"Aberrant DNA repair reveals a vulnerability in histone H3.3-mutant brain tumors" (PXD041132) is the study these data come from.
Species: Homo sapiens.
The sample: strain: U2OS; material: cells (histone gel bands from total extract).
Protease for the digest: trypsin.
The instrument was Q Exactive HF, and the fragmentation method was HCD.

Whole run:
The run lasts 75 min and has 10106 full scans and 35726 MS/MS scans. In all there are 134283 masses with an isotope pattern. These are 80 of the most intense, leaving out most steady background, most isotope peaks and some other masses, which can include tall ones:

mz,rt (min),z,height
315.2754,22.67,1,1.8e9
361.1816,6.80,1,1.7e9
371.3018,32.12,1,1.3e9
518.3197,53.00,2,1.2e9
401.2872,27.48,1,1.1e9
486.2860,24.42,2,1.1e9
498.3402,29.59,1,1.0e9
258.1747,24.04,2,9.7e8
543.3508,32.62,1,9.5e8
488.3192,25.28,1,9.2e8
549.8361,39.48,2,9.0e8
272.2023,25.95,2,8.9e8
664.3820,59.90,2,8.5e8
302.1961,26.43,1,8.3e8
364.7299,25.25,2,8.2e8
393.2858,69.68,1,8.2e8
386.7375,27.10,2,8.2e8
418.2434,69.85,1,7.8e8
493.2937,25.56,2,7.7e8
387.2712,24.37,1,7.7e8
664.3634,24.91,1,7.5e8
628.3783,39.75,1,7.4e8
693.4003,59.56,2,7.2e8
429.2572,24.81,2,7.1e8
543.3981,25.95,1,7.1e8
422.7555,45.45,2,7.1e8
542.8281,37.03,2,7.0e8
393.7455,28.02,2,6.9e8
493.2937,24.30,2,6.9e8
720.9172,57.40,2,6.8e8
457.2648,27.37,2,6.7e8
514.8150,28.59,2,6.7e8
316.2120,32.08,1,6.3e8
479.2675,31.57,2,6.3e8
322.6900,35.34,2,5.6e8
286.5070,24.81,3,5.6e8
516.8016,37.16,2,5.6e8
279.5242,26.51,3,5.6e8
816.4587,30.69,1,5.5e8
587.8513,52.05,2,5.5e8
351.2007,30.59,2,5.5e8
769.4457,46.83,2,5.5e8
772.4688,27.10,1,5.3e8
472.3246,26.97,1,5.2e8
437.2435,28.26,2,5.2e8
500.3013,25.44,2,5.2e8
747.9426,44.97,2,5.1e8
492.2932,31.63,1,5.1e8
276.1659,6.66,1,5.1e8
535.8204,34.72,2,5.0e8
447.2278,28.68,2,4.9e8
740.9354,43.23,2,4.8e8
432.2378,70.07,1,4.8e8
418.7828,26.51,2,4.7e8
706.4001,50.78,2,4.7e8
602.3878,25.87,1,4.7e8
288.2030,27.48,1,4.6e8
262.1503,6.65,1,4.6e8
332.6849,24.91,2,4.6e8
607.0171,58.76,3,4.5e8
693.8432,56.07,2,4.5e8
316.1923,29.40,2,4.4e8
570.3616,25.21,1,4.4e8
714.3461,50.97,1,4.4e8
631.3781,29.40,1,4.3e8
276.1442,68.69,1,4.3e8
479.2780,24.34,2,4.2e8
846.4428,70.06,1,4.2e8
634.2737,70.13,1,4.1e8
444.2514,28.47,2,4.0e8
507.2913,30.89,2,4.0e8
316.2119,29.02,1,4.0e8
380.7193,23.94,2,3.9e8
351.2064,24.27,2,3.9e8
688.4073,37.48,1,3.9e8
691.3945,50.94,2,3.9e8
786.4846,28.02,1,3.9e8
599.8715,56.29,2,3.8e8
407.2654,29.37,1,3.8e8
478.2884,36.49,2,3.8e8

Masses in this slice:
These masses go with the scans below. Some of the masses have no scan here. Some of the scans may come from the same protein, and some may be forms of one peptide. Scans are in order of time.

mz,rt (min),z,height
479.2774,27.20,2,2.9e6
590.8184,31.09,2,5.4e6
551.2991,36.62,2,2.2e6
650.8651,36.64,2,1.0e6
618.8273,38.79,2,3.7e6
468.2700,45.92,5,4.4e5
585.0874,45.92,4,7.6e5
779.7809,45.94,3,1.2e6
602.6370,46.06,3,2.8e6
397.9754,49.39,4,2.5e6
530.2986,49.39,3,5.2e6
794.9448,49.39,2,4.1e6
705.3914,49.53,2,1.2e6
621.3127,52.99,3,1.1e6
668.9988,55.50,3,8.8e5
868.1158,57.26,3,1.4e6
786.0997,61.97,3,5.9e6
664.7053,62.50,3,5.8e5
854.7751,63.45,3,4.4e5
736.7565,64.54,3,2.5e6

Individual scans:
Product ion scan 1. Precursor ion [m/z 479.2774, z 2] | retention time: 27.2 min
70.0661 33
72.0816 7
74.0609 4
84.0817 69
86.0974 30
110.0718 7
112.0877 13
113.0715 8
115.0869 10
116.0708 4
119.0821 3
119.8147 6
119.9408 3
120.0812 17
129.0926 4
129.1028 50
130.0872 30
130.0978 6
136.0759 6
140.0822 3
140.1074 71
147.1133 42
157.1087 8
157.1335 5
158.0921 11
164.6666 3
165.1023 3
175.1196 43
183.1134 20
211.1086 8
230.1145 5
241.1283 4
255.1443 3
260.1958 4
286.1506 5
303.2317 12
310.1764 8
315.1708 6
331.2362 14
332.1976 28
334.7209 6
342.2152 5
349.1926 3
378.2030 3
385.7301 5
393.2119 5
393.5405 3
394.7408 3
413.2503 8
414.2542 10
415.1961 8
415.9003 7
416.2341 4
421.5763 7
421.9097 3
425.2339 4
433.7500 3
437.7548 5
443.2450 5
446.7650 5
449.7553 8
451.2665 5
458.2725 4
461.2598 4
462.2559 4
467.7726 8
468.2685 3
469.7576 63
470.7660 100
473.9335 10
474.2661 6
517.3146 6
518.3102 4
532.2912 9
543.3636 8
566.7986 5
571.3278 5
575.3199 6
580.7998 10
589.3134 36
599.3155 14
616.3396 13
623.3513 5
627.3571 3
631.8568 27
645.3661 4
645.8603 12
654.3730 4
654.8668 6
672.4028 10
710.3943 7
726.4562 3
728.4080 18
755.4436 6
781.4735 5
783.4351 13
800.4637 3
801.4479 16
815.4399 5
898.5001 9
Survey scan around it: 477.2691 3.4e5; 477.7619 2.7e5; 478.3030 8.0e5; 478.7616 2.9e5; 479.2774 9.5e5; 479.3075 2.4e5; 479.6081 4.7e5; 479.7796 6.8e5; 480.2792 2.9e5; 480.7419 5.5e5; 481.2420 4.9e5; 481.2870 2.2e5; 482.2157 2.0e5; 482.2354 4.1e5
Fragment ions: y(1) +R at 175.1196, y(5) at 672.4028, y(6) +E at 801.4479, b(2) +RE at 286.1506, b(4) +K[Propionyl]E at 599.3155, b(6) +LA at 783.4351, y(1)-H2O at 157.1087, y(1)-NH3 at 158.0921, y(3)-NH3 at 342.2152, a(6) at 755.4436, precursor-NH3 2+ at 470.7660, L/I immonium at 86.0974, R-NH3 immonium at 112.0877
Best candidate: REK[Propionyl]ELAR, doubtful, 20%; else REK[Propionyl]EIAR, doubtful, 20%
These differ only by I and L, which have the same mass.
Source protein: Ryanodine receptor 1 (RYR1, P21817) (or a close relative), if the peptide is right

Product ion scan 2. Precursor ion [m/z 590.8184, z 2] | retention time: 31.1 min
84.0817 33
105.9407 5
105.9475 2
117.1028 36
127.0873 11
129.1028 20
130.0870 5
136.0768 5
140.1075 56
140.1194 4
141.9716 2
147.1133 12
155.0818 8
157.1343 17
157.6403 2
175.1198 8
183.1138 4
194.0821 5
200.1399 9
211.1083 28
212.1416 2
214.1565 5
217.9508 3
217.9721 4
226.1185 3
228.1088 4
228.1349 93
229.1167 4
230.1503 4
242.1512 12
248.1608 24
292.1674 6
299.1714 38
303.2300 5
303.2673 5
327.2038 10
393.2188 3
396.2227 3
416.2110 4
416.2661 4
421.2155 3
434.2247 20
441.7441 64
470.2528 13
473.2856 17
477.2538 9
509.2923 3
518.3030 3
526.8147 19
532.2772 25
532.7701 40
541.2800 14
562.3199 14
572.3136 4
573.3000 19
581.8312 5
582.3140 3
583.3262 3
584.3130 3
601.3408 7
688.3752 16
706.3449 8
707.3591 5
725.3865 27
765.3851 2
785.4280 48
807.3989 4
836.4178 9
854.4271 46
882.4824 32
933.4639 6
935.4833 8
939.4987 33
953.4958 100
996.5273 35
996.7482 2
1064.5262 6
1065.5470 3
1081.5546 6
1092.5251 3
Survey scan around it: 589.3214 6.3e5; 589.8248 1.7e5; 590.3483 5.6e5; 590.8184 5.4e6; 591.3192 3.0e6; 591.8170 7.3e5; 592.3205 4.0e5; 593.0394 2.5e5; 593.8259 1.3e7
Fragment ions: y(1) +K at 147.1133, y(2) +T at 248.1608, y(4) +GE at 434.2247, y(5) +K at 562.3199, y(6) +Y at 725.3865, y(7) +E at 854.4271, y(8) +V at 953.4958, y(8) 2+ at 477.2538, y(9) +Q at 1081.5546, y(9) 2+ at 541.2800, b(2) +VQ at 228.1349, b(3) +V at 327.2038, b(8) at 933.4639, y(1)-H2O at 129.1028, y(1)-NH3 at 130.0870, y(2)-H2O at 230.1503, y(4)-H2O at 416.2110, y(7)-H2O at 836.4178, y(8)-H2O at 935.4833, y(9)-NH3 at 1064.5262, y(9)-H2O 2+ at 532.2772, y(9)-NH3 2+ at 532.7701, b(2)-NH3 at 211.1083, a(2) at 200.1399, internal-VE at 229.1167, internal-YK at 292.1674, K-NH3 immonium at 84.0817, Y immonium at 136.0768
Best candidate: VQVEYKGETK, fairly confident, 90%
Source protein: Heat shock cognate 71 kDa protein (HSPA8, P11142) (or a close relative)

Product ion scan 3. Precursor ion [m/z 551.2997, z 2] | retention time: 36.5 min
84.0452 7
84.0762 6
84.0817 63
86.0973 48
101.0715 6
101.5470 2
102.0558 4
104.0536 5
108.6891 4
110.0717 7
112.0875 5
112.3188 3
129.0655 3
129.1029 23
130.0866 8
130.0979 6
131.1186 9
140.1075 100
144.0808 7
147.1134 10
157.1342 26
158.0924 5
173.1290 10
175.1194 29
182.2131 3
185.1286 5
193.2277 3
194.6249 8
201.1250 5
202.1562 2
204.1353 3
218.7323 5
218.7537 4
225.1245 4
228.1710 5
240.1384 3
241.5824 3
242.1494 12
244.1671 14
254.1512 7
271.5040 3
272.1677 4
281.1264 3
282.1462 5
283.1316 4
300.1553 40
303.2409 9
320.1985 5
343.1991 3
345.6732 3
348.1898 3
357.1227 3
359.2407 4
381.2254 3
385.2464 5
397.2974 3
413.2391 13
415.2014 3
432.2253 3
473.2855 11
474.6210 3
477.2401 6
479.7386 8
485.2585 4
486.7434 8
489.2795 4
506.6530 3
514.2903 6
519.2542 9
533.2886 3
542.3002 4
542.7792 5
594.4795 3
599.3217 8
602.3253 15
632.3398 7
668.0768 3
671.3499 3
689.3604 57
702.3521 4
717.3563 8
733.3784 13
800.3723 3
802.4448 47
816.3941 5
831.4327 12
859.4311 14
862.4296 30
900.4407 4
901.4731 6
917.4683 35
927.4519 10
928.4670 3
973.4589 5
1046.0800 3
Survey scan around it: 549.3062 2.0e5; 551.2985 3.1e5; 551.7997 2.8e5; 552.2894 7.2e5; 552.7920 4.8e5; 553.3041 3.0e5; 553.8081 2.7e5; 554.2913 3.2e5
Fragment ions: y(1) +R at 175.1194, y(2) +K[Propionyl] at 359.2407, y(3) +N at 473.2855, y(4) +E at 602.3253, y(5) +S at 689.3604, y(6) +I at 802.4448, y(7) +D at 917.4683, b(2) +K[Propionyl]D at 300.1553, b(3) +I at 413.2391, y(1)-NH3 at 158.0924, y(5)-H2O at 671.3499, y(7)-NH3 at 900.4407, b(2)-H2O at 282.1462, b(2)-NH3 at 283.1316, a(1) at 157.1342, a(3) at 385.2464, precursor-H2O 2+ at 542.3002, precursor-NH3 2+ at 542.7792, E-H2O immonium at 84.0452, L/I immonium at 86.0973, E immonium at 102.0558, R-NH3 immonium at 112.0875
Best candidate: K[Propionyl]DISENK[Propionyl]R, leaning, 65%; else [Propionyl]-KDISENK[Propionyl]R, doubtful, 25%
The site of the modification is ambiguous.
Source protein: Heat shock cognate 71 kDa protein (HSPA8, P11142)

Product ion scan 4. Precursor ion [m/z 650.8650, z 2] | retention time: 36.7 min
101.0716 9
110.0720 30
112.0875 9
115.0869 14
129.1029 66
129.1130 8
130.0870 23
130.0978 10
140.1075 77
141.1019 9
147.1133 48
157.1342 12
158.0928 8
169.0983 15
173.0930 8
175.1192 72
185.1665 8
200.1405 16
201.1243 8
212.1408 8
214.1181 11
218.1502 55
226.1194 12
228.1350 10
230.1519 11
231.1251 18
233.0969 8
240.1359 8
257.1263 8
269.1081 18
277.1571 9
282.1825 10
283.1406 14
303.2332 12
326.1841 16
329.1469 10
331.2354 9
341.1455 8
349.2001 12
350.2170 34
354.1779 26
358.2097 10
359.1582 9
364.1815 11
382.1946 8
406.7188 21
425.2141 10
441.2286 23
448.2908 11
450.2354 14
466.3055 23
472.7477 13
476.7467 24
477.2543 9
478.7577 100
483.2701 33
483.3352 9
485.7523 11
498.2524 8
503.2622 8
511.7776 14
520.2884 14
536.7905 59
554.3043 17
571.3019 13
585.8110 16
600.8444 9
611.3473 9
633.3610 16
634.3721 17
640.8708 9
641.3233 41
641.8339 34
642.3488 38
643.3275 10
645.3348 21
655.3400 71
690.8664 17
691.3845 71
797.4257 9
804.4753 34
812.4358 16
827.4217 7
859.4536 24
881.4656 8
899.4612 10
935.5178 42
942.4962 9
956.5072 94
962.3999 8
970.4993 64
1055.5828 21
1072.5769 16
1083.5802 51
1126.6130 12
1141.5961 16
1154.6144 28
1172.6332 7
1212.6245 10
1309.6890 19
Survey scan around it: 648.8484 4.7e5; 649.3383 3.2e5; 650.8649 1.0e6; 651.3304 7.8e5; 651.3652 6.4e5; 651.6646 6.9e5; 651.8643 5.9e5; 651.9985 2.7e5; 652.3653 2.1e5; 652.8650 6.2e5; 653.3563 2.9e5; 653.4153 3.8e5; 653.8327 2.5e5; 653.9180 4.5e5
Fragment ions: y(1) +K at 147.1133, y(2) +A at 218.1502, y(3) +I at 331.2354, b(7) at 812.4358, b(7) 2+ at 406.7188, b(8) +S at 899.4612, b(8) 2+ at 450.2354, b(9) +A at 970.4993, b(9) 2+ at 485.7523, b(10) +I at 1083.5802, b(11) +A at 1154.6144, y(1)-H2O at 129.1029, y(1)-NH3 at 130.0870, y(2)-H2O at 200.1405, y(2)-NH3 at 201.1243, y(10)-H2O at 1055.5828, y(11)-H2O at 1126.6130, b(8)-H2O 2+ at 441.2286, b(9)-H2O 2+ at 476.7467, a(1) at 129.1130, precursor-NH3 2+ at 642.3488, R-NH3 immonium at 112.0875
Best candidate: RAAEEAK[Propionyl]SAIAK, tentative, 40%
Source protein: Radixin (RDX, P35241), if the peptide is right

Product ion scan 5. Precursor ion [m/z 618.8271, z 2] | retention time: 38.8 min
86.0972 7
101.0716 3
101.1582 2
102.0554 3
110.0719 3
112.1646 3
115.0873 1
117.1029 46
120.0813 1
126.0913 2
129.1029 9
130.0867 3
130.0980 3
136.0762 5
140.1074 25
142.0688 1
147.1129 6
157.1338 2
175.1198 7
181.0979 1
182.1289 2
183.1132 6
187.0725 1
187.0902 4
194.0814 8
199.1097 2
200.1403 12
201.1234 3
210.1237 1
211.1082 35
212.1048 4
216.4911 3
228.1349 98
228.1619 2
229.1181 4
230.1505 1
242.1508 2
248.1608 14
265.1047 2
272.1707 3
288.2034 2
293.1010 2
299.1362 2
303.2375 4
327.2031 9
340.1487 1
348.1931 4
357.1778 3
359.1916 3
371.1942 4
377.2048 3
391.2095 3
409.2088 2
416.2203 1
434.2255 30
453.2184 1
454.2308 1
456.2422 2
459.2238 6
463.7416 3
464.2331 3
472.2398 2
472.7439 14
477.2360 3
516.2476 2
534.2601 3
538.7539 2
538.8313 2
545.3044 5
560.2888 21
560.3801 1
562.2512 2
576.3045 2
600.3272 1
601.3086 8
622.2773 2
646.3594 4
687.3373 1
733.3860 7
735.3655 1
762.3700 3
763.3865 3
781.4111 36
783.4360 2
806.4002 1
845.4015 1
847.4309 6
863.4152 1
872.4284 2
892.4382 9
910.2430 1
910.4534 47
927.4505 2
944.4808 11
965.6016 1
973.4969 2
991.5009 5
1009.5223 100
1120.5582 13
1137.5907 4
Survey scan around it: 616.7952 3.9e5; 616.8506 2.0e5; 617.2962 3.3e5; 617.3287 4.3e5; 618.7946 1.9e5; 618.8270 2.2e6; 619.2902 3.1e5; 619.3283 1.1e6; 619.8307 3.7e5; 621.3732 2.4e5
Compared with scan 2, the neutral mass is about 56.02 Da heavier. Shared peaks include scan 2's b(2), b(3), y(1), y(2) and y(4). Shifted by that mass: that scan's y(6) to 781.4111, y(7) to 910.4534, y(8) to 1009.5223, y(9) to 1137.5907.
Fragment ions: y(1) +K at 147.1129, y(2) +T at 248.1608, y(3) +E at 377.2048, y(4) +G at 434.2255, y(6) +YK[Propionyl] at 781.4111, y(6) 2+ at 391.2095, y(7) +E at 910.4534, y(8) +V at 1009.5223, y(9) +Q at 1137.5907, b(2) +VQ at 228.1349, b(3) +V at 327.2031, b(4) +E at 456.2422, y(1)-H2O at 129.1029, y(1)-NH3 at 130.0867, y(2)-H2O at 230.1505, y(3)-H2O at 359.1916, y(7)-H2O at 892.4382, y(9)-NH3 at 1120.5582, y(9)-H2O 2+ at 560.2888, b(2)-H2O at 210.1237, b(2)-NH3 at 211.1082, a(2) at 200.1403, internal-GE at 187.0725, internal-VE-CO at 201.1234, internal-VE at 229.1181, internal-K[Propionyl]G at 242.1508, internal-YK[Propionyl] at 348.1931, internal-QVE at 357.1778, internal-K[Propionyl]GE at 371.1942, internal-EYK[Propionyl]-H2O at 459.2238, internal-K[Propionyl]GET at 472.2398, internal-EYK[Propionyl] at 477.2360, internal-EYK[Propionyl]G at 534.2601, internal-VEYK[Propionyl] at 576.3045, Q immonium at 101.0716, E immonium at 102.0554, Y immonium at 136.0762
Best candidate: VQVEYK[Propionyl]GETK, fairly confident, 90%
Source protein: Heat shock cognate 71 kDa protein (HSPA8, P11142) (or a close relative)

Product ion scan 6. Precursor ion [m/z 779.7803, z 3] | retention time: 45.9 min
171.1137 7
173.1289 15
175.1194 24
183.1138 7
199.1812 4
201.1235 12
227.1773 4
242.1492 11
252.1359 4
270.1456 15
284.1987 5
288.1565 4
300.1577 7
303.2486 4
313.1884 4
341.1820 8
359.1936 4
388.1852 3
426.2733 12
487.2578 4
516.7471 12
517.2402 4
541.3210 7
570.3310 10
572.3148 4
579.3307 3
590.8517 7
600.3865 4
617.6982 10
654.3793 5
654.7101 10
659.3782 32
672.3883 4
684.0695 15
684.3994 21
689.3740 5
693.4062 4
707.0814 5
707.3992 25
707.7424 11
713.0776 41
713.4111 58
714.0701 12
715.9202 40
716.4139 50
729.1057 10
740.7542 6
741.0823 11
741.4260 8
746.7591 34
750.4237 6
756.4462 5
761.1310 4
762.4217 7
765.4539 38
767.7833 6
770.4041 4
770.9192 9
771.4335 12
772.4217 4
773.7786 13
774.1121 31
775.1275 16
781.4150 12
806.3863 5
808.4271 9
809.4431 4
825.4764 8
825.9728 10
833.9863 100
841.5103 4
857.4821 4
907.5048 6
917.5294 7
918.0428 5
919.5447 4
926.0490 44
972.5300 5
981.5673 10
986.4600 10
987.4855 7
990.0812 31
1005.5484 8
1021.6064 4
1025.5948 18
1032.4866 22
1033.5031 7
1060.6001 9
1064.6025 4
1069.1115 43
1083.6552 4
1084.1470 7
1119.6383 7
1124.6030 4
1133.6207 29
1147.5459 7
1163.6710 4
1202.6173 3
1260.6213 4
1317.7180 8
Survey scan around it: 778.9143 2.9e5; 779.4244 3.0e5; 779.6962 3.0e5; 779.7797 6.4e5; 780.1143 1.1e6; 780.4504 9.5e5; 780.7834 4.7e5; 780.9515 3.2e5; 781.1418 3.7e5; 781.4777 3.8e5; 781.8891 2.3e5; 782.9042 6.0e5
Fragment ions: y(1) +R at 175.1194, y(4) +PNK[Propionyl] at 570.3310, y(8) 2+ at 541.3210, y(9) 2+ +V at 590.8517, y(10) 2+ +H at 659.3782, y(11) 2+ +L at 715.9202, y(12) 2+ +V at 765.4539, y(13) 2+ +H at 833.9863, y(14) 2+ +K[Propionyl] at 926.0490, y(15) 2+ +Q at 990.0812, y(16) 2+ +A at 1025.5948, y(16) 3+ at 684.0695, y(17) 2+ +S at 1069.1115, y(17) 3+ at 713.0776, y(18) 2+ +T at 1119.6383, y(18) 3+ at 746.7591, b(2) +VT at 201.1235, b(3) +S at 288.1565, b(4) +A at 359.1936, b(5) +Q at 487.2578, b(7) +K[Propionyl]H at 808.4271, b(8) +V at 907.5048, b(10) 2+ +LH at 579.3307, y(8)-NH3 at 1064.6025, y(9)-NH3 at 1163.6710, y(11)-NH3 2+ at 707.3992, y(13)-NH3 2+ at 825.4764, y(14)-NH3 2+ at 917.5294, y(15)-NH3 2+ at 981.5673, y(17)-NH3 2+ at 1060.6001, b(2)-H2O at 183.1138, b(3)-H2O at 270.1456, b(4)-H2O at 341.1820, a(2) at 173.1289, precursor-H2O 3+ at 773.7786, precursor-NH3 3+ at 774.1121, internal-QL at 242.1492, internal-QK[Propionyl] at 313.1884, internal-TSAQ at 388.1852, y(16) 3+ 13C at 684.3994, y(17) 3+ 13C at 713.4111, y(13)-NH3 2+ 13C at 825.9728
Best candidate: VTSAQK[Propionyl]HVLHVQLNRPNK[Propionyl]R, fairly confident, 90%
Source protein: Delta(3,5)-Delta(2,4)-dienoyl-CoA isomerase, mitochondrial (ECH1, Q13011)

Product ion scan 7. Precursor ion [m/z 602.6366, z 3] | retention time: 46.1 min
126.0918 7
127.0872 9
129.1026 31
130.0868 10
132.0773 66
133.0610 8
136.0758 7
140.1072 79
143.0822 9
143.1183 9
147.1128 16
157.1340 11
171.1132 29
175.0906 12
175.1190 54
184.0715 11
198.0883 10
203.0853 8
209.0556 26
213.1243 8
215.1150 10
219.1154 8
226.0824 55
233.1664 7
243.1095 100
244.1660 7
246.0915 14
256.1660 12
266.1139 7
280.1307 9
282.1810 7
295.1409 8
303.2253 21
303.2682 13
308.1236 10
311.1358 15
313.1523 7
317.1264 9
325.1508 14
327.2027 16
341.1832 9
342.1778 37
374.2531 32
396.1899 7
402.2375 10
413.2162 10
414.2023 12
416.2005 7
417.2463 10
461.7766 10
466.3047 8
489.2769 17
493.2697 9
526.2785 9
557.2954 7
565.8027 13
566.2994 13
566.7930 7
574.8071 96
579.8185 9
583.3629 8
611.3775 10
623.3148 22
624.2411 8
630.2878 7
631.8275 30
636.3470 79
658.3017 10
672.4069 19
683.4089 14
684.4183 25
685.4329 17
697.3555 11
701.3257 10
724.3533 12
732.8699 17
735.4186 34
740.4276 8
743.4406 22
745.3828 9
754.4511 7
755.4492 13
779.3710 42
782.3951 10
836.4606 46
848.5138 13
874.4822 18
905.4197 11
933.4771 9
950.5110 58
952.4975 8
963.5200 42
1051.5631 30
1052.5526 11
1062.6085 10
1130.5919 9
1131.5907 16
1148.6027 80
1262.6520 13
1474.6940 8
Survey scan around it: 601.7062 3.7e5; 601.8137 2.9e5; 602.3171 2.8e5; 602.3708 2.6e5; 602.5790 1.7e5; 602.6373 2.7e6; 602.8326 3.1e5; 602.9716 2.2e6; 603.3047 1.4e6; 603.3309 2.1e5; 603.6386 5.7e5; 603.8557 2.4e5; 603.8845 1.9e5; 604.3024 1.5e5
Fragment ions: y(1) +R at 175.1190, y(3) +AK at 374.2531, y(4) +D at 489.2769, y(5) +F at 636.3470, y(6) +V at 735.4186, y(7) +T at 836.4606, y(8) +N at 950.5110, y(9) +T at 1051.5631, y(9) 2+ at 526.2785, y(10) +P at 1148.6027, y(10) 2+ at 574.8071, y(11) +N at 1262.6520, y(11) 2+ at 631.8275, y(12) 2+ +M at 697.3555, y(13) 2+ +A at 732.8699, y(14) 2+ +V at 782.3951, b(2) +NQ at 243.1095, b(3) +V at 342.1778, b(4) +A at 413.2162, b(6) +MN at 658.3017, y(8)-NH3 at 933.4771, y(10)-H2O at 1130.5919, y(10)-NH3 at 1131.5907, y(10)-H2O 2+ at 565.8027, y(10)-NH3 2+ at 566.2994, y(11)-NH3 2+ at 623.3148, y(13)-NH3 2+ at 724.3533, b(2)-NH3 at 226.0824, b(3)-NH3 at 325.1508, b(4)-NH3 at 396.1899, a(2) at 215.1150, internal-VA-CO at 143.1183, internal-VA at 171.1132, internal-AM-CO at 175.0906, internal-AM at 203.0853, internal-MN at 246.0915, internal-NPT-H2O at 295.1409, internal-NPT at 313.1523, internal-AMN at 317.1264, internal-PTNT at 414.2023, internal-VAMN at 416.2005
Best candidate: NQVAMNPTNTVFDAKR, confident, 99%
Source protein: Heat shock cognate 71 kDa protein (HSPA8, P11142)

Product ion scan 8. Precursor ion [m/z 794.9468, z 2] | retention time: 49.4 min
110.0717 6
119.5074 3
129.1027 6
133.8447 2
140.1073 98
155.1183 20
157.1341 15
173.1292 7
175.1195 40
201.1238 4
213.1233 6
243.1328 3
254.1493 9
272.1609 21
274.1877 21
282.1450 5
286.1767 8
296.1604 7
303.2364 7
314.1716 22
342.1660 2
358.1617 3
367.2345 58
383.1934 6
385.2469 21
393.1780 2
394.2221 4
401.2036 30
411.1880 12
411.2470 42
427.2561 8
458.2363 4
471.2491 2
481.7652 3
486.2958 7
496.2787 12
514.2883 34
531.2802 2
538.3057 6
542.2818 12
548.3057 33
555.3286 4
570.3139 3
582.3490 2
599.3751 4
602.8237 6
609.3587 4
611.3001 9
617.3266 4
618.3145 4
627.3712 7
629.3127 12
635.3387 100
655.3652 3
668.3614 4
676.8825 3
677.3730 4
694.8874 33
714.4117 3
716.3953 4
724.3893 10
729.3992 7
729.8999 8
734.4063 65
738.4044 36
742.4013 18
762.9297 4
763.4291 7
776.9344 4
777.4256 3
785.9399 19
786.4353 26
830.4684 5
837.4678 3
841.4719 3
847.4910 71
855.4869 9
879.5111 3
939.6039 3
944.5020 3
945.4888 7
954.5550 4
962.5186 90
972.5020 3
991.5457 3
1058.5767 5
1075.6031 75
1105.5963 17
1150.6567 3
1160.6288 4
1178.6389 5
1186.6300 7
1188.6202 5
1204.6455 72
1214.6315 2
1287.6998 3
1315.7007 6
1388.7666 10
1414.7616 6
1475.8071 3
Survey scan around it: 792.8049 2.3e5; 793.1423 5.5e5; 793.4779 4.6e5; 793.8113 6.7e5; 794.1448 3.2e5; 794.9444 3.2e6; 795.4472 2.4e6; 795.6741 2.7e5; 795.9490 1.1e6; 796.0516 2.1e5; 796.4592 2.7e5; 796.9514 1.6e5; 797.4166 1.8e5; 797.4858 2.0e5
Fragment ions: y(1) +R at 175.1195, y(2) +V at 274.1877, y(3) +H at 411.2470, y(4) +H at 548.3057, y(5) +S at 635.3387, y(6) +V at 734.4063, y(7) +L at 847.4910, y(8) +D at 962.5186, y(8) 2+ at 481.7652, y(9) +L at 1075.6031, y(9) 2+ at 538.3057, y(10) +E at 1204.6455, y(10) 2+ at 602.8237, y(11) +K[Propionyl] at 1388.7666, y(11) 2+ at 694.8874, y(12) +S at 1475.8071, y(12) 2+ at 738.4044, b(2) +LS at 201.1238, b(3) +K[Propionyl] at 385.2469, b(4) +E at 514.2883, b(5) +L at 627.3712, b(6) +D at 742.4013, b(7) +L at 855.4869, b(8) +V at 954.5550, b(10) +SH at 1178.6389, b(11) +H at 1315.7007, b(12) +V at 1414.7616, y(3)-NH3 at 394.2221, y(4)-NH3 at 531.2802, y(5)-H2O at 617.3266, y(5)-NH3 at 618.3145, y(6)-H2O at 716.3953, y(7)-NH3 at 830.4684, y(8)-H2O at 944.5020, y(8)-NH3 at 945.4888, y(9)-NH3 at 1058.5767, y(10)-H2O at 1186.6300, y(12)-H2O 2+ at 729.3992, b(3)-H2O at 367.2345, b(4)-H2O at 496.2787, b(5)-H2O at 609.3587, b(6)-H2O at 724.3893, b(7)-H2O at 837.4678, b(10)-H2O at 1160.6288, a(2) at 173.1292, a(4) at 486.2958, a(5) at 599.3751, a(10) at 1150.6567, a(11) at 1287.6998, precursor-H2O 2+ at 785.9399, precursor-NH3 2+ at 786.4353, internal-EL at 243.1328, internal-SK[Propionyl]-H2O at 254.1493, internal-SK[Propionyl] at 272.1609, internal-K[Propionyl]E-CO at 286.1767, internal-K[Propionyl]E-H2O at 296.1604, internal-K[Propionyl]E at 314.1716, internal-ELD at 358.1617, internal-SK[Propionyl]E-H2O at 383.1934, internal-SK[Propionyl]E at 401.2036, internal-K[Propionyl]EL at 427.2561, internal-ELDL at 471.2491, internal-K[Propionyl]ELD at 542.2818, H immonium at 110.0717, y(12)-H2O 2+ 13C at 729.8999
Best candidate: LSK[Propionyl]ELDLVSHHVR, fairly confident, 90%
Source protein: Nucleobindin-2 (NUCB2, P80303)

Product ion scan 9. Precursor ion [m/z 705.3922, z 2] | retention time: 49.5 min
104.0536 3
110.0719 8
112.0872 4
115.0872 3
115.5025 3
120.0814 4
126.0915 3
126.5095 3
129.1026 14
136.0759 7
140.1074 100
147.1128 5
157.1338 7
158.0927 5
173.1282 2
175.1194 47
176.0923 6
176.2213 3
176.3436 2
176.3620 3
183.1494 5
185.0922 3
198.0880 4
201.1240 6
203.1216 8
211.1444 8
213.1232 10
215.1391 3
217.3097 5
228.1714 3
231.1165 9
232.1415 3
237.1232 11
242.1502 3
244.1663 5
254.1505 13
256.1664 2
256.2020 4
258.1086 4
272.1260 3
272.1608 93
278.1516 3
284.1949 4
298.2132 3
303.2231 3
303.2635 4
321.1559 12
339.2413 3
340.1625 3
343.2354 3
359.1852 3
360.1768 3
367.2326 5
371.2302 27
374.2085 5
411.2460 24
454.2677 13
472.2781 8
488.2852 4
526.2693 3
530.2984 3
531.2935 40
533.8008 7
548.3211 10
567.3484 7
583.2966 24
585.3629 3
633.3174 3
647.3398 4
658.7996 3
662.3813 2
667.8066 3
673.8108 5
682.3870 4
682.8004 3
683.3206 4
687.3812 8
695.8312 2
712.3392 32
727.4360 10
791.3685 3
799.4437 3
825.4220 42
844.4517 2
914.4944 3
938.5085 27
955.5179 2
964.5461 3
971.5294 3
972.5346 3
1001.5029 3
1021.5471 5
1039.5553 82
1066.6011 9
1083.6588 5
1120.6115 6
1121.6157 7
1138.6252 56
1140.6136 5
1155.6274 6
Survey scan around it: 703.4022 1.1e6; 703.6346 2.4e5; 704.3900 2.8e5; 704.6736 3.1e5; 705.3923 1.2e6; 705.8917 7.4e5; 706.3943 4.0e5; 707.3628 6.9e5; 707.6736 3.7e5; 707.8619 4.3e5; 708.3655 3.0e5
Fragment ions: y(1) +R at 175.1194, y(3) +HV at 411.2460, y(4) +D at 526.2693, y(5) +G at 583.2966, y(6) +E at 712.3392, y(7) +L at 825.4220, y(8) +L at 938.5085, y(9) +T at 1039.5553, y(10) +V at 1138.6252, b(2) +SK[Propionyl] at 272.1608, b(3) +V at 371.2302, b(4) +T at 472.2781, b(5) +L at 585.3629, y(1)-NH3 at 158.0927, y(9)-H2O at 1021.5471, y(10)-H2O at 1120.6115, b(2)-H2O at 254.1505, b(4)-H2O at 454.2677, b(5)-H2O at 567.3484, a(2) at 244.1663, a(3) at 343.2354, internal-VT-CO at 173.1282, internal-VT at 201.1240, internal-TL at 215.1391, H immonium at 110.0719, R-NH3 immonium at 112.0872, y(10)-H2O 13C at 1121.6157
Best candidate: SK[Propionyl]VTLLEGDHVR, fairly confident, 90%
Source protein: Cold shock domain-containing protein E1 (CSDE1, O75534)

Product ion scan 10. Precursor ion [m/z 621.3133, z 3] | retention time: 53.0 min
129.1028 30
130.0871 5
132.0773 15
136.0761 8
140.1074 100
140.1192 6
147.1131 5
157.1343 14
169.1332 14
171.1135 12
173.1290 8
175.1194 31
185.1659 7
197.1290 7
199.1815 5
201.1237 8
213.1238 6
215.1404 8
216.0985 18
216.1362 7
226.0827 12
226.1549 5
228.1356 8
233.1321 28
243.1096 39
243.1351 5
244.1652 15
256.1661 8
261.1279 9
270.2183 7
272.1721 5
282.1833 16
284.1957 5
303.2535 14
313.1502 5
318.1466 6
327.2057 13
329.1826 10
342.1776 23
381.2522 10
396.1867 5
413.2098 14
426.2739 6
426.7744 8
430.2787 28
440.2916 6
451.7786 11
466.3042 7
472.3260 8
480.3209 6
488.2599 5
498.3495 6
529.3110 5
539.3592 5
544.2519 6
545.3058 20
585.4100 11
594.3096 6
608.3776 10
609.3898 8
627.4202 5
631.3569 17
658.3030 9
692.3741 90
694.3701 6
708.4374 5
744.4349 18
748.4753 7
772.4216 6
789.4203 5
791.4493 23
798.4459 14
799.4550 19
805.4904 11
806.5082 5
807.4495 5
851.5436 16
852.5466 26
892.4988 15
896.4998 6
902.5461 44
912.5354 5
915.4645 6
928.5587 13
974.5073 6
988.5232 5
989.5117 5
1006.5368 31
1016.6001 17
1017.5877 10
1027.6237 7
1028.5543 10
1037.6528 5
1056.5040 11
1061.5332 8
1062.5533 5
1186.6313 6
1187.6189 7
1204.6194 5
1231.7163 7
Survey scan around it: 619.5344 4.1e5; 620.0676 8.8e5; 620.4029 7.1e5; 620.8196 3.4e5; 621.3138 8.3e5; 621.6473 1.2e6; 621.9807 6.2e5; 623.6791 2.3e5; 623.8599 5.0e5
Against scan 7, the neutral mass is about 56.03 Da heavier. The peaks in common include scan 7's b(2), b(3), b(4), b(6) and y(1). Shifted by that mass: that scan's y(3) to 430.2787, y(4) to 545.3058, y(5) to 692.3741, y(6) to 791.4493, y(7) to 892.4988.
Fragment ions: y(1) +R at 175.1194, y(3) +AK[Propionyl] at 430.2787, y(4) +D at 545.3058, y(5) +F at 692.3741, y(6) +V at 791.4493, y(7) +T at 892.4988, y(8) +N at 1006.5368, y(10) +PT at 1204.6194, b(2) +NQ at 243.1096, b(3) +V at 342.1776, b(4) +A at 413.2098, b(5) +M at 544.2519, b(6) +N at 658.3030, y(8)-H2O at 988.5232, y(8)-NH3 at 989.5117, y(10)-H2O at 1186.6313, y(10)-NH3 at 1187.6189, y(10)-NH3 2+ at 594.3096, b(2)-NH3 at 226.0827, b(4)-NH3 at 396.1867, internal-NPT at 313.1502
Best candidate: NQVAMNPTNTVFDAK[Propionyl]R, fairly confident, 90%
Source protein: Heat shock cognate 71 kDa protein (HSPA8, P11142)

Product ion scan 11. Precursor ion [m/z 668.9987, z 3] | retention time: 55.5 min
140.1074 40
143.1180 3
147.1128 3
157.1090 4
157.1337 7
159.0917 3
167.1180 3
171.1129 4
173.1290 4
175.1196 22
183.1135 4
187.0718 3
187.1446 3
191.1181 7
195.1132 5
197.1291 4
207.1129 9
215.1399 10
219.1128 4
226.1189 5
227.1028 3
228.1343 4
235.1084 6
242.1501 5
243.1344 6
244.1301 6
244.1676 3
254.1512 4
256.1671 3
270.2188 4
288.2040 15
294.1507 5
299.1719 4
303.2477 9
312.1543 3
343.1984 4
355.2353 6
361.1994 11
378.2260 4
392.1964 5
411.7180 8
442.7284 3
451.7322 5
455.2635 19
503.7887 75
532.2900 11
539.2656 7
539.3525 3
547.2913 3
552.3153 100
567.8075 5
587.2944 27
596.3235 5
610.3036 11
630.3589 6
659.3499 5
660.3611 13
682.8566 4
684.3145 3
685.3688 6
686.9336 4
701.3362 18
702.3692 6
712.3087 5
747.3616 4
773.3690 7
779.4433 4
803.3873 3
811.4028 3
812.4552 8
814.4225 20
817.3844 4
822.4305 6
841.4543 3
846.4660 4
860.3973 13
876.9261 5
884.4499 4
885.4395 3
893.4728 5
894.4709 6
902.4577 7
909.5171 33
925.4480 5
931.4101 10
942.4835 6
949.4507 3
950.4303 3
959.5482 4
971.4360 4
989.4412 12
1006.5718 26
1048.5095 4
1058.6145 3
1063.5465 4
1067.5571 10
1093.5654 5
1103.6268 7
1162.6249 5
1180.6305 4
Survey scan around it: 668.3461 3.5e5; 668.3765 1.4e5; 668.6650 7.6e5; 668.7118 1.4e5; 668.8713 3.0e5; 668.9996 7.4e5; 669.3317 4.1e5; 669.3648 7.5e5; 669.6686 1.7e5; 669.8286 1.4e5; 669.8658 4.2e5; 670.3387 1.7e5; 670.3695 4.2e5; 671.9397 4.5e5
Fragment ions: y(1) +K at 147.1128, y(3) +NM at 392.1964, y(4) +F at 539.2656, y(5) +A at 610.3036, y(6) +Y at 773.3690, y(7) +S at 860.3973, y(8) +E at 989.4412, b(2) +DK at 244.1301, b(3) +V at 343.1984, b(8) at 902.4577, b(8) 2+ at 451.7322, y(8)-H2O at 971.4360, b(2)-H2O at 226.1189, b(2)-NH3 at 227.1028, b(8)-H2O at 884.4499, b(8)-NH3 at 885.4395, b(8)-H2O 2+ at 442.7284
Best candidate: DKVSSK[Propionyl]NSLESYAFNMK selected as M+1, tentative, 40%
Source protein: Heat shock cognate 71 kDa protein (HSPA8, P11142), if the peptide is right

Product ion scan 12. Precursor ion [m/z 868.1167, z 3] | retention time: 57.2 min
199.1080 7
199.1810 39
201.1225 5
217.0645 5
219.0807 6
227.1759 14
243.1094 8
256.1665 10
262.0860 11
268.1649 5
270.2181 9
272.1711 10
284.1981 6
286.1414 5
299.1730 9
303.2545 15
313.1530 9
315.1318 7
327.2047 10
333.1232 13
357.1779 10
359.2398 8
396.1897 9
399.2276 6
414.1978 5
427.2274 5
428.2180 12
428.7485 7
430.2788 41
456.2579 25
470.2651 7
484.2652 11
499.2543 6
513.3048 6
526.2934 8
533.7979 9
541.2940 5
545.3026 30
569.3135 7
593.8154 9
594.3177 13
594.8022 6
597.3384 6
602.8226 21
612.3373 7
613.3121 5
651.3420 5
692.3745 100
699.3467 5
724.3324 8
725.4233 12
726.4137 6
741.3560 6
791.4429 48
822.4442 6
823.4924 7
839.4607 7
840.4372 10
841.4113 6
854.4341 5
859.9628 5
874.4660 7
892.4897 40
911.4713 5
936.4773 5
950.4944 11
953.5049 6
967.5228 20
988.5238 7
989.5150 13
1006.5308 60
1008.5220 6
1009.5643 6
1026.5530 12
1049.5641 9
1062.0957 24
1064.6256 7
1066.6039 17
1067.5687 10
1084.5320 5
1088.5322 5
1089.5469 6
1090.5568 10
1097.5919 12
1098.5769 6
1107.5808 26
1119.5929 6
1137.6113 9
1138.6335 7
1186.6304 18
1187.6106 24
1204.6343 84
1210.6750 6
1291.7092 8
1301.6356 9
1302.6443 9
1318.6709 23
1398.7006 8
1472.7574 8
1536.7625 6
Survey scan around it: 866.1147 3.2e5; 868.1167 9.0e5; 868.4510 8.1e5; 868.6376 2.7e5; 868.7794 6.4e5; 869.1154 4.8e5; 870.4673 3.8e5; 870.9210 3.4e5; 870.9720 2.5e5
Against scan 10, the neutral mass is about 740.41 Da heavier. Shared peaks include that scan's y(3), y(4), y(5), y(6), y(7), y(8) and y(10). Moved by the same mass: that scan's b(6) to 1398.7006 (b(13) here).
Fragment ions: y(2) +K[Propionyl]R at 359.2398, y(3) +A at 430.2788, y(4) +D at 545.3026, y(5) +F at 692.3745, y(6) +V at 791.4429, y(7) +T at 892.4897, y(8) +N at 1006.5308, y(9) +T at 1107.5808, y(10) +P at 1204.6343, y(10) 2+ at 602.8226, y(11) +N at 1318.6709, y(13) +AM[Oxidation] at 1536.7625, b(2) +LI at 227.1759, b(3) +G at 284.1981, b(4) +D at 399.2276, b(5) +A at 470.2651, b(6) +A at 541.2940, b(7) +K[Propionyl] at 725.4233, b(8) +N at 839.4607, b(9) +Q at 967.5228, b(9) 2+ at 484.2652, b(10) +V at 1066.6039, b(10) 2+ at 533.7979, b(11) +A at 1137.6113, b(11) 2+ at 569.3135, b(13) +M[Oxidation]N at 1398.7006, y(7)-H2O at 874.4660, y(8)-H2O at 988.5238, y(8)-NH3 at 989.5150, y(9)-NH3 at 1090.5568, y(10)-H2O at 1186.6304, y(10)-NH3 at 1187.6106, y(10)-H2O 2+ at 593.8154, y(10)-NH3 2+ at 594.3177, y(11)-NH3 at 1301.6356, y(13)-CH4SO at 1472.7574, b(8)-NH3 at 822.4442, b(9)-NH3 at 950.4944, b(10)-NH3 at 1049.5641, a(2) at 199.1810, a(6) at 513.3048, internal-PT at 199.1080, internal-TV at 201.1225, internal-AM[Oxidation] at 219.0807, internal-NQ at 243.1094, internal-AK[Propionyl] at 256.1665, internal-M[Oxidation]N at 262.0860, internal-IGD at 286.1414, internal-K[Propionyl]N at 299.1730, internal-NPT at 313.1530, internal-GDAA at 315.1318, internal-AAK[Propionyl] at 327.2047, internal-AM[Oxidation]N at 333.1232, internal-IGDA at 357.1779, internal-PTNT at 414.1978, internal-K[Propionyl]NQ at 427.2274, y(11)-NH3 13C at 1302.6443
Best candidate: LIGDAAK[Propionyl]NQVAM[Oxidation]NPTNTVFDAK[Propionyl]R, fairly confident, 90%
Source protein: Heat shock cognate 71 kDa protein (HSPA8, P11142)

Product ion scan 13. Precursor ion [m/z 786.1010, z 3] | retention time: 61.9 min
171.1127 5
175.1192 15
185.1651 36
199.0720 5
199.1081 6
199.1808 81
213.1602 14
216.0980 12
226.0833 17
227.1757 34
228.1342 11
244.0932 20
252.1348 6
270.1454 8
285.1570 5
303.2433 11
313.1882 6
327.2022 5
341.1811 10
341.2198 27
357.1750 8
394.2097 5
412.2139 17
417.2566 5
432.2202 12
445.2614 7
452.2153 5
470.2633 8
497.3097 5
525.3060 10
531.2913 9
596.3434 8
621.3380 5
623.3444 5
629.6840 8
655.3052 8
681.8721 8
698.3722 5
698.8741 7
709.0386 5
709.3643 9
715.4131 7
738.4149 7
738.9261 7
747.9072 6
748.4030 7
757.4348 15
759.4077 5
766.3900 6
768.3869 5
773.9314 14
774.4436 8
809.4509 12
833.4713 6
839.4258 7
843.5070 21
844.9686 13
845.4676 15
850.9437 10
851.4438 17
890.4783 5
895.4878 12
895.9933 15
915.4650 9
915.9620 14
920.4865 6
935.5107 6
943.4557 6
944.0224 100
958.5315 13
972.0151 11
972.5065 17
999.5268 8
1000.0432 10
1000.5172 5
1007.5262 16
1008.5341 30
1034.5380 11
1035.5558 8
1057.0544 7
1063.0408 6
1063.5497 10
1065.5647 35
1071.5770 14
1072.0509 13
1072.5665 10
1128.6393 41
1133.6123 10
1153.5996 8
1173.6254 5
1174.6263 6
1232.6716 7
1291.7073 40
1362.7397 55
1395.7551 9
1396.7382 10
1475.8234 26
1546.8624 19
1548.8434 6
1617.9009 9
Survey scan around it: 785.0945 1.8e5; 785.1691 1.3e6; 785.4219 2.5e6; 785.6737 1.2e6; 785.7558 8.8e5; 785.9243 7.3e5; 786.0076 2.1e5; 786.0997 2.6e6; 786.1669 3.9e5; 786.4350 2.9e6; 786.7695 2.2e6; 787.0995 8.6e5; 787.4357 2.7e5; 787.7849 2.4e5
Fragment ions: y(1) +R at 175.1192, y(4) +GAE at 432.2202, y(5) +V at 531.2913, y(6) +K[Propionyl] at 715.4131, y(7) +K at 843.5070, y(8) +D at 958.5315, y(10) +GL at 1128.6393, y(11) +Y at 1291.7073, y(12) +A at 1362.7397, y(12) 2+ at 681.8721, y(13) +I at 1475.8234, y(13) 2+ at 738.4149, y(14) +A at 1546.8624, y(14) 2+ at 773.9314, y(15) +A at 1617.9009, y(15) 2+ at 809.4509, y(16) 2+ +A at 844.9686, y(17) 2+ +T at 895.4878, y(18) 2+ +P at 944.0224, y(19) 2+ +E at 1008.5341, y(20) 2+ +N at 1065.5647, y(21) 3+ +I at 748.4030, b(2) +II at 227.1757, b(3) +N at 341.2198, b(4) +E at 470.2633, y(18)-NH3 2+ at 935.5107, y(19)-H2O 2+ at 999.5268, y(20)-NH3 2+ at 1057.0544, a(2) at 199.1808, internal-GL at 171.1127, internal-PT at 199.1081, internal-NE-CO at 216.0980, internal-NE-H2O at 226.0833, internal-IN at 228.1342, internal-NE at 244.0932, internal-PTA-H2O at 252.1348, internal-PTA at 270.1454, internal-AAAI at 327.2022, internal-PTAA at 341.1811, internal-INE at 357.1750, internal-PTAAAI at 525.3060, y(16) 2+ 13C at 845.4676, y(17) 2+ 13C at 895.9933
Best candidate: IINEPTAAAIAYGLDKK[Propionyl]VGAER, fairly confident, 85%
Source protein: Heat shock cognate 71 kDa protein (HSPA8, P11142)

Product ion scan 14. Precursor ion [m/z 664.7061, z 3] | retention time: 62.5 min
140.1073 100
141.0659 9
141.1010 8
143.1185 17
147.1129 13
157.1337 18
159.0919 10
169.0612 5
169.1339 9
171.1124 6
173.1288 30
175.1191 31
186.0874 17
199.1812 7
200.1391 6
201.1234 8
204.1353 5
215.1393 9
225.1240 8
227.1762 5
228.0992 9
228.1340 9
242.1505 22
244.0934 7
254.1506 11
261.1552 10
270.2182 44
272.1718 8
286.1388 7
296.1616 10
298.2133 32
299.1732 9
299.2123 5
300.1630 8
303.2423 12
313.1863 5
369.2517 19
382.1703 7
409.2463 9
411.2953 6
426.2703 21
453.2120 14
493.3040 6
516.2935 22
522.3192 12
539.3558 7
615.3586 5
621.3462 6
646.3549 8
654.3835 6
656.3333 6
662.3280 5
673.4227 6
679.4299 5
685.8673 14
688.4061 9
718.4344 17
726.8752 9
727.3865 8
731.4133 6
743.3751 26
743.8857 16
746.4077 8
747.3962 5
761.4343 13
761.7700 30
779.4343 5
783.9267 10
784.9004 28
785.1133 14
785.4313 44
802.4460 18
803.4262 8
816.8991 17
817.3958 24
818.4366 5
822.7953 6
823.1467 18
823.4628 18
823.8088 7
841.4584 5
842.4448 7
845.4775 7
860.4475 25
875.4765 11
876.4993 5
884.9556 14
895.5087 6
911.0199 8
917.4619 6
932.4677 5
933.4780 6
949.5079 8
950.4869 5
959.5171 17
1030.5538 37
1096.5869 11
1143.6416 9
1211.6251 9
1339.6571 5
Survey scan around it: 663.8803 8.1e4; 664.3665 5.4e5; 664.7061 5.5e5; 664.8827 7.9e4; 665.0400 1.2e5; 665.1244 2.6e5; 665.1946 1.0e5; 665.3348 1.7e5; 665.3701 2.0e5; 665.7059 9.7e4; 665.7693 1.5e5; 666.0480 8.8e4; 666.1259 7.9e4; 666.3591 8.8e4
Fragment ions: y(1) +K at 147.1129, y(2) +N at 261.1552, y(6) at 688.4061, y(7) +N at 802.4460, y(8) +F at 949.5079, y(9) +F at 1096.5869, y(10) +D at 1211.6251, y(11) +Q at 1339.6571, y(12) 2+ +L at 726.8752, y(14) 2+ +K[Propionyl]L at 875.4765, b(2) +IQ at 242.1505, b(3) +K[Propionyl] at 426.2703, b(4) +L at 539.3558, b(7) +LQD at 895.5087, y(8)-NH3 at 932.4677, b(2)-NH3 at 225.1240, b(3)-NH3 at 409.2463, b(4)-NH3 at 522.3192, y(8)-NH3 13C at 933.4780
Best candidate: IQK[Propionyl]LLQDFFNGKELNK selected as M+1, tentative, 40%
Source protein: Heat shock cognate 71 kDa protein (HSPA8, P11142) (or a close relative), if the peptide is right

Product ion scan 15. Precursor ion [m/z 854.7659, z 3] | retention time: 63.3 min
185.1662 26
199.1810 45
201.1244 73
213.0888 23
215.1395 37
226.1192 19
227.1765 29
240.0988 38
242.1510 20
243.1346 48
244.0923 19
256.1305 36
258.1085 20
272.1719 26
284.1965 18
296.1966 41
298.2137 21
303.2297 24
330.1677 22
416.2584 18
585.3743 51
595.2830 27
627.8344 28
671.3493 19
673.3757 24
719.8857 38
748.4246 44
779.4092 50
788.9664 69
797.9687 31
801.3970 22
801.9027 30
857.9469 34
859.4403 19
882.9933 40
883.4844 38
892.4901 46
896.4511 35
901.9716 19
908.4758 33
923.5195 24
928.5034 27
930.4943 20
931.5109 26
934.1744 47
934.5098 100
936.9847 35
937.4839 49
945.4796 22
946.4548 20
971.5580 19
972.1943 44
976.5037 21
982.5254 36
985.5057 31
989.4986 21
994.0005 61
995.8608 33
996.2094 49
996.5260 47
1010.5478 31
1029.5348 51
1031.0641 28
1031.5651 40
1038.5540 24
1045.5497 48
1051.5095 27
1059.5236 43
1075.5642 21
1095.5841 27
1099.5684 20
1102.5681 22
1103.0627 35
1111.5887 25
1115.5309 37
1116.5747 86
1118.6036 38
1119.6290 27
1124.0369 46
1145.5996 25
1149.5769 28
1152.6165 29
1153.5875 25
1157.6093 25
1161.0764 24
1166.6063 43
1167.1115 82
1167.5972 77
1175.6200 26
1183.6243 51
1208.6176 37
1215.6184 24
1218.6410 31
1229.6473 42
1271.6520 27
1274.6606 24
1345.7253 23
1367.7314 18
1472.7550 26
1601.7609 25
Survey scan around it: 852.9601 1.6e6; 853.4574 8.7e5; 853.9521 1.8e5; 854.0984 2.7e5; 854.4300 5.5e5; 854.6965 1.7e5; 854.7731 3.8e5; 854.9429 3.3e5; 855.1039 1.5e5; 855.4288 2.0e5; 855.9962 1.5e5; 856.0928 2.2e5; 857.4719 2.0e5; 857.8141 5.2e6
Fragment ions: y(4) at 595.2830, y(5) +K[Propionyl] at 779.4092, y(6) +L at 892.4901, y(7) +H at 1029.5348, y(8) +S at 1116.5747, y(9) +L at 1229.6473, y(11) +DQ at 1472.7550, y(12) +E at 1601.7609, y(12) 2+ at 801.3970, y(13) 2+ +L at 857.9469, y(14) 2+ +T at 908.4758, y(15) 2+ +G at 936.9847, y(16) 2+ +N at 994.0005, y(17) 2+ +M at 1059.5236, y(18) 2+ +E at 1124.0369, b(2) +IS at 201.1244, y(8)-NH3 at 1099.5684, y(18)-NH3 2+ at 1115.5309, b(3)-H2O at 296.1966, internal-SIE at 330.1677, y(12) 2+ 13C at 801.9027, y(15) 2+ 13C at 937.4839
Best candidate: ISIEMNGTLEDQLSHLK[Propionyl]QYER selected as M+2, fairly confident, 90%
Source protein: Alpha-actinin-4 (ACTN4, O43707)

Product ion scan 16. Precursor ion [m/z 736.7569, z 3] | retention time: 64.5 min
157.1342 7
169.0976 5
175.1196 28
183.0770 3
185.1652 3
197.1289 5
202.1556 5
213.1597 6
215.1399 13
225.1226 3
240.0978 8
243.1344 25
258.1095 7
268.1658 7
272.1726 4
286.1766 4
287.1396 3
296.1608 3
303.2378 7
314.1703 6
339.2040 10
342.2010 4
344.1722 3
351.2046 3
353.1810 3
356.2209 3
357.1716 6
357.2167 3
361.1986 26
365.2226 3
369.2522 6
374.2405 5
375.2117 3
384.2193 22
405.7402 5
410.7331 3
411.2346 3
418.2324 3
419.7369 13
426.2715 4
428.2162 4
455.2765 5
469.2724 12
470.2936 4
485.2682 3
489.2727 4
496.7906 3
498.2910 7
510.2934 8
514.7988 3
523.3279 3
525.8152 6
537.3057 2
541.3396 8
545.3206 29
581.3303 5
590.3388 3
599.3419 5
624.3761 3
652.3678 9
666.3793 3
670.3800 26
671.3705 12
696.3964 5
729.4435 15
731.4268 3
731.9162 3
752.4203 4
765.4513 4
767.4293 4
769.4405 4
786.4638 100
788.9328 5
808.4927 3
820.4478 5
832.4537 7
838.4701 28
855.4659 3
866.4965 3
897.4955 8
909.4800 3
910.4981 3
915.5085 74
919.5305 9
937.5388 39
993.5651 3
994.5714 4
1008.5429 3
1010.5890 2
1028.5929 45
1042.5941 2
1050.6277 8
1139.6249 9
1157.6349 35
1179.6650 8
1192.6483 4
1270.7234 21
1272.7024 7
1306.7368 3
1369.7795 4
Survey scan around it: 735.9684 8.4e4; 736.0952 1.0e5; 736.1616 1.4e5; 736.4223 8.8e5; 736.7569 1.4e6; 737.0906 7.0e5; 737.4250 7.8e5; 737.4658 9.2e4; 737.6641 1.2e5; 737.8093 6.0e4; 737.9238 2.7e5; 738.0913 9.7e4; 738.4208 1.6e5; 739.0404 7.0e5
Fragment ions: none
Best candidate: no confident match

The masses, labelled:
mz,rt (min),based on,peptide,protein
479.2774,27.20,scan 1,REK[Propionyl]ELAR (only a guess),"RYR1 (or a close relative), if the peptide is right"
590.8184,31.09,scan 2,VQVEYKGETK,HSPA8 (or a close relative)
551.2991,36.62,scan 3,K[Propionyl]DISENK[Propionyl]R (site uncertain),HSPA8
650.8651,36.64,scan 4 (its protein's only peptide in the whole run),RAAEEAK[Propionyl]SAIAK (only a guess),"RDX, if the peptide is right (rests on one peptide)"
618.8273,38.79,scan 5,VQVEYK[Propionyl]GETK,HSPA8 (or a close relative)
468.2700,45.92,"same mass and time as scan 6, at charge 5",VTSAQK[Propionyl]HVLHVQLNRPNK[Propionyl]R,ECH1
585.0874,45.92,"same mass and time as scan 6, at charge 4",VTSAQK[Propionyl]HVLHVQLNRPNK[Propionyl]R,ECH1
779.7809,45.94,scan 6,VTSAQK[Propionyl]HVLHVQLNRPNK[Propionyl]R,ECH1
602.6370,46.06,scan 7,NQVAMNPTNTVFDAKR,HSPA8
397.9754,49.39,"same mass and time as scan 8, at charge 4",LSK[Propionyl]ELDLVSHHVR,NUCB2
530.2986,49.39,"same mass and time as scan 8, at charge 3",LSK[Propionyl]ELDLVSHHVR,NUCB2
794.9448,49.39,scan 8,LSK[Propionyl]ELDLVSHHVR,NUCB2
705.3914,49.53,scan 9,SK[Propionyl]VTLLEGDHVR,CSDE1
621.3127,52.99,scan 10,NQVAMNPTNTVFDAK[Propionyl]R,HSPA8
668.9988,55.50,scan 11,DKVSSK[Propionyl]NSLESYAFNMK selected as M+1 (only a guess),"HSPA8, if the peptide is right"
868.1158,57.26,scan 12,LIGDAAK[Propionyl]NQVAM[Oxidation]NPTNTVFDAK[Propionyl]R,HSPA8
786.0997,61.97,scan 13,IINEPTAAAIAYGLDKK[Propionyl]VGAER,HSPA8
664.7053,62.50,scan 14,IQK[Propionyl]LLQDFFNGKELNK selected as M+1 (only a guess),"HSPA8 (or a close relative), if the peptide is right"
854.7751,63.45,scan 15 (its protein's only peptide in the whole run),ISIEMNGTLEDQLSHLK[Propionyl]QYER selected as M+2,ACTN4 (rests on one peptide)
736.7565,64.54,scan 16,unknown,-

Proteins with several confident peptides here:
- Scans 2, 3, 5, 7, 10, 12 and 13: 5 peptides of Heat shock cognate 71 kDa protein (HSPA8, P11142). These scans cover residues 50-72, 103-112, 172-193 and 251-258 of its 646 residues. 1 of the peptides could also come from a close relative. Scans 11 and 14 may belong here too.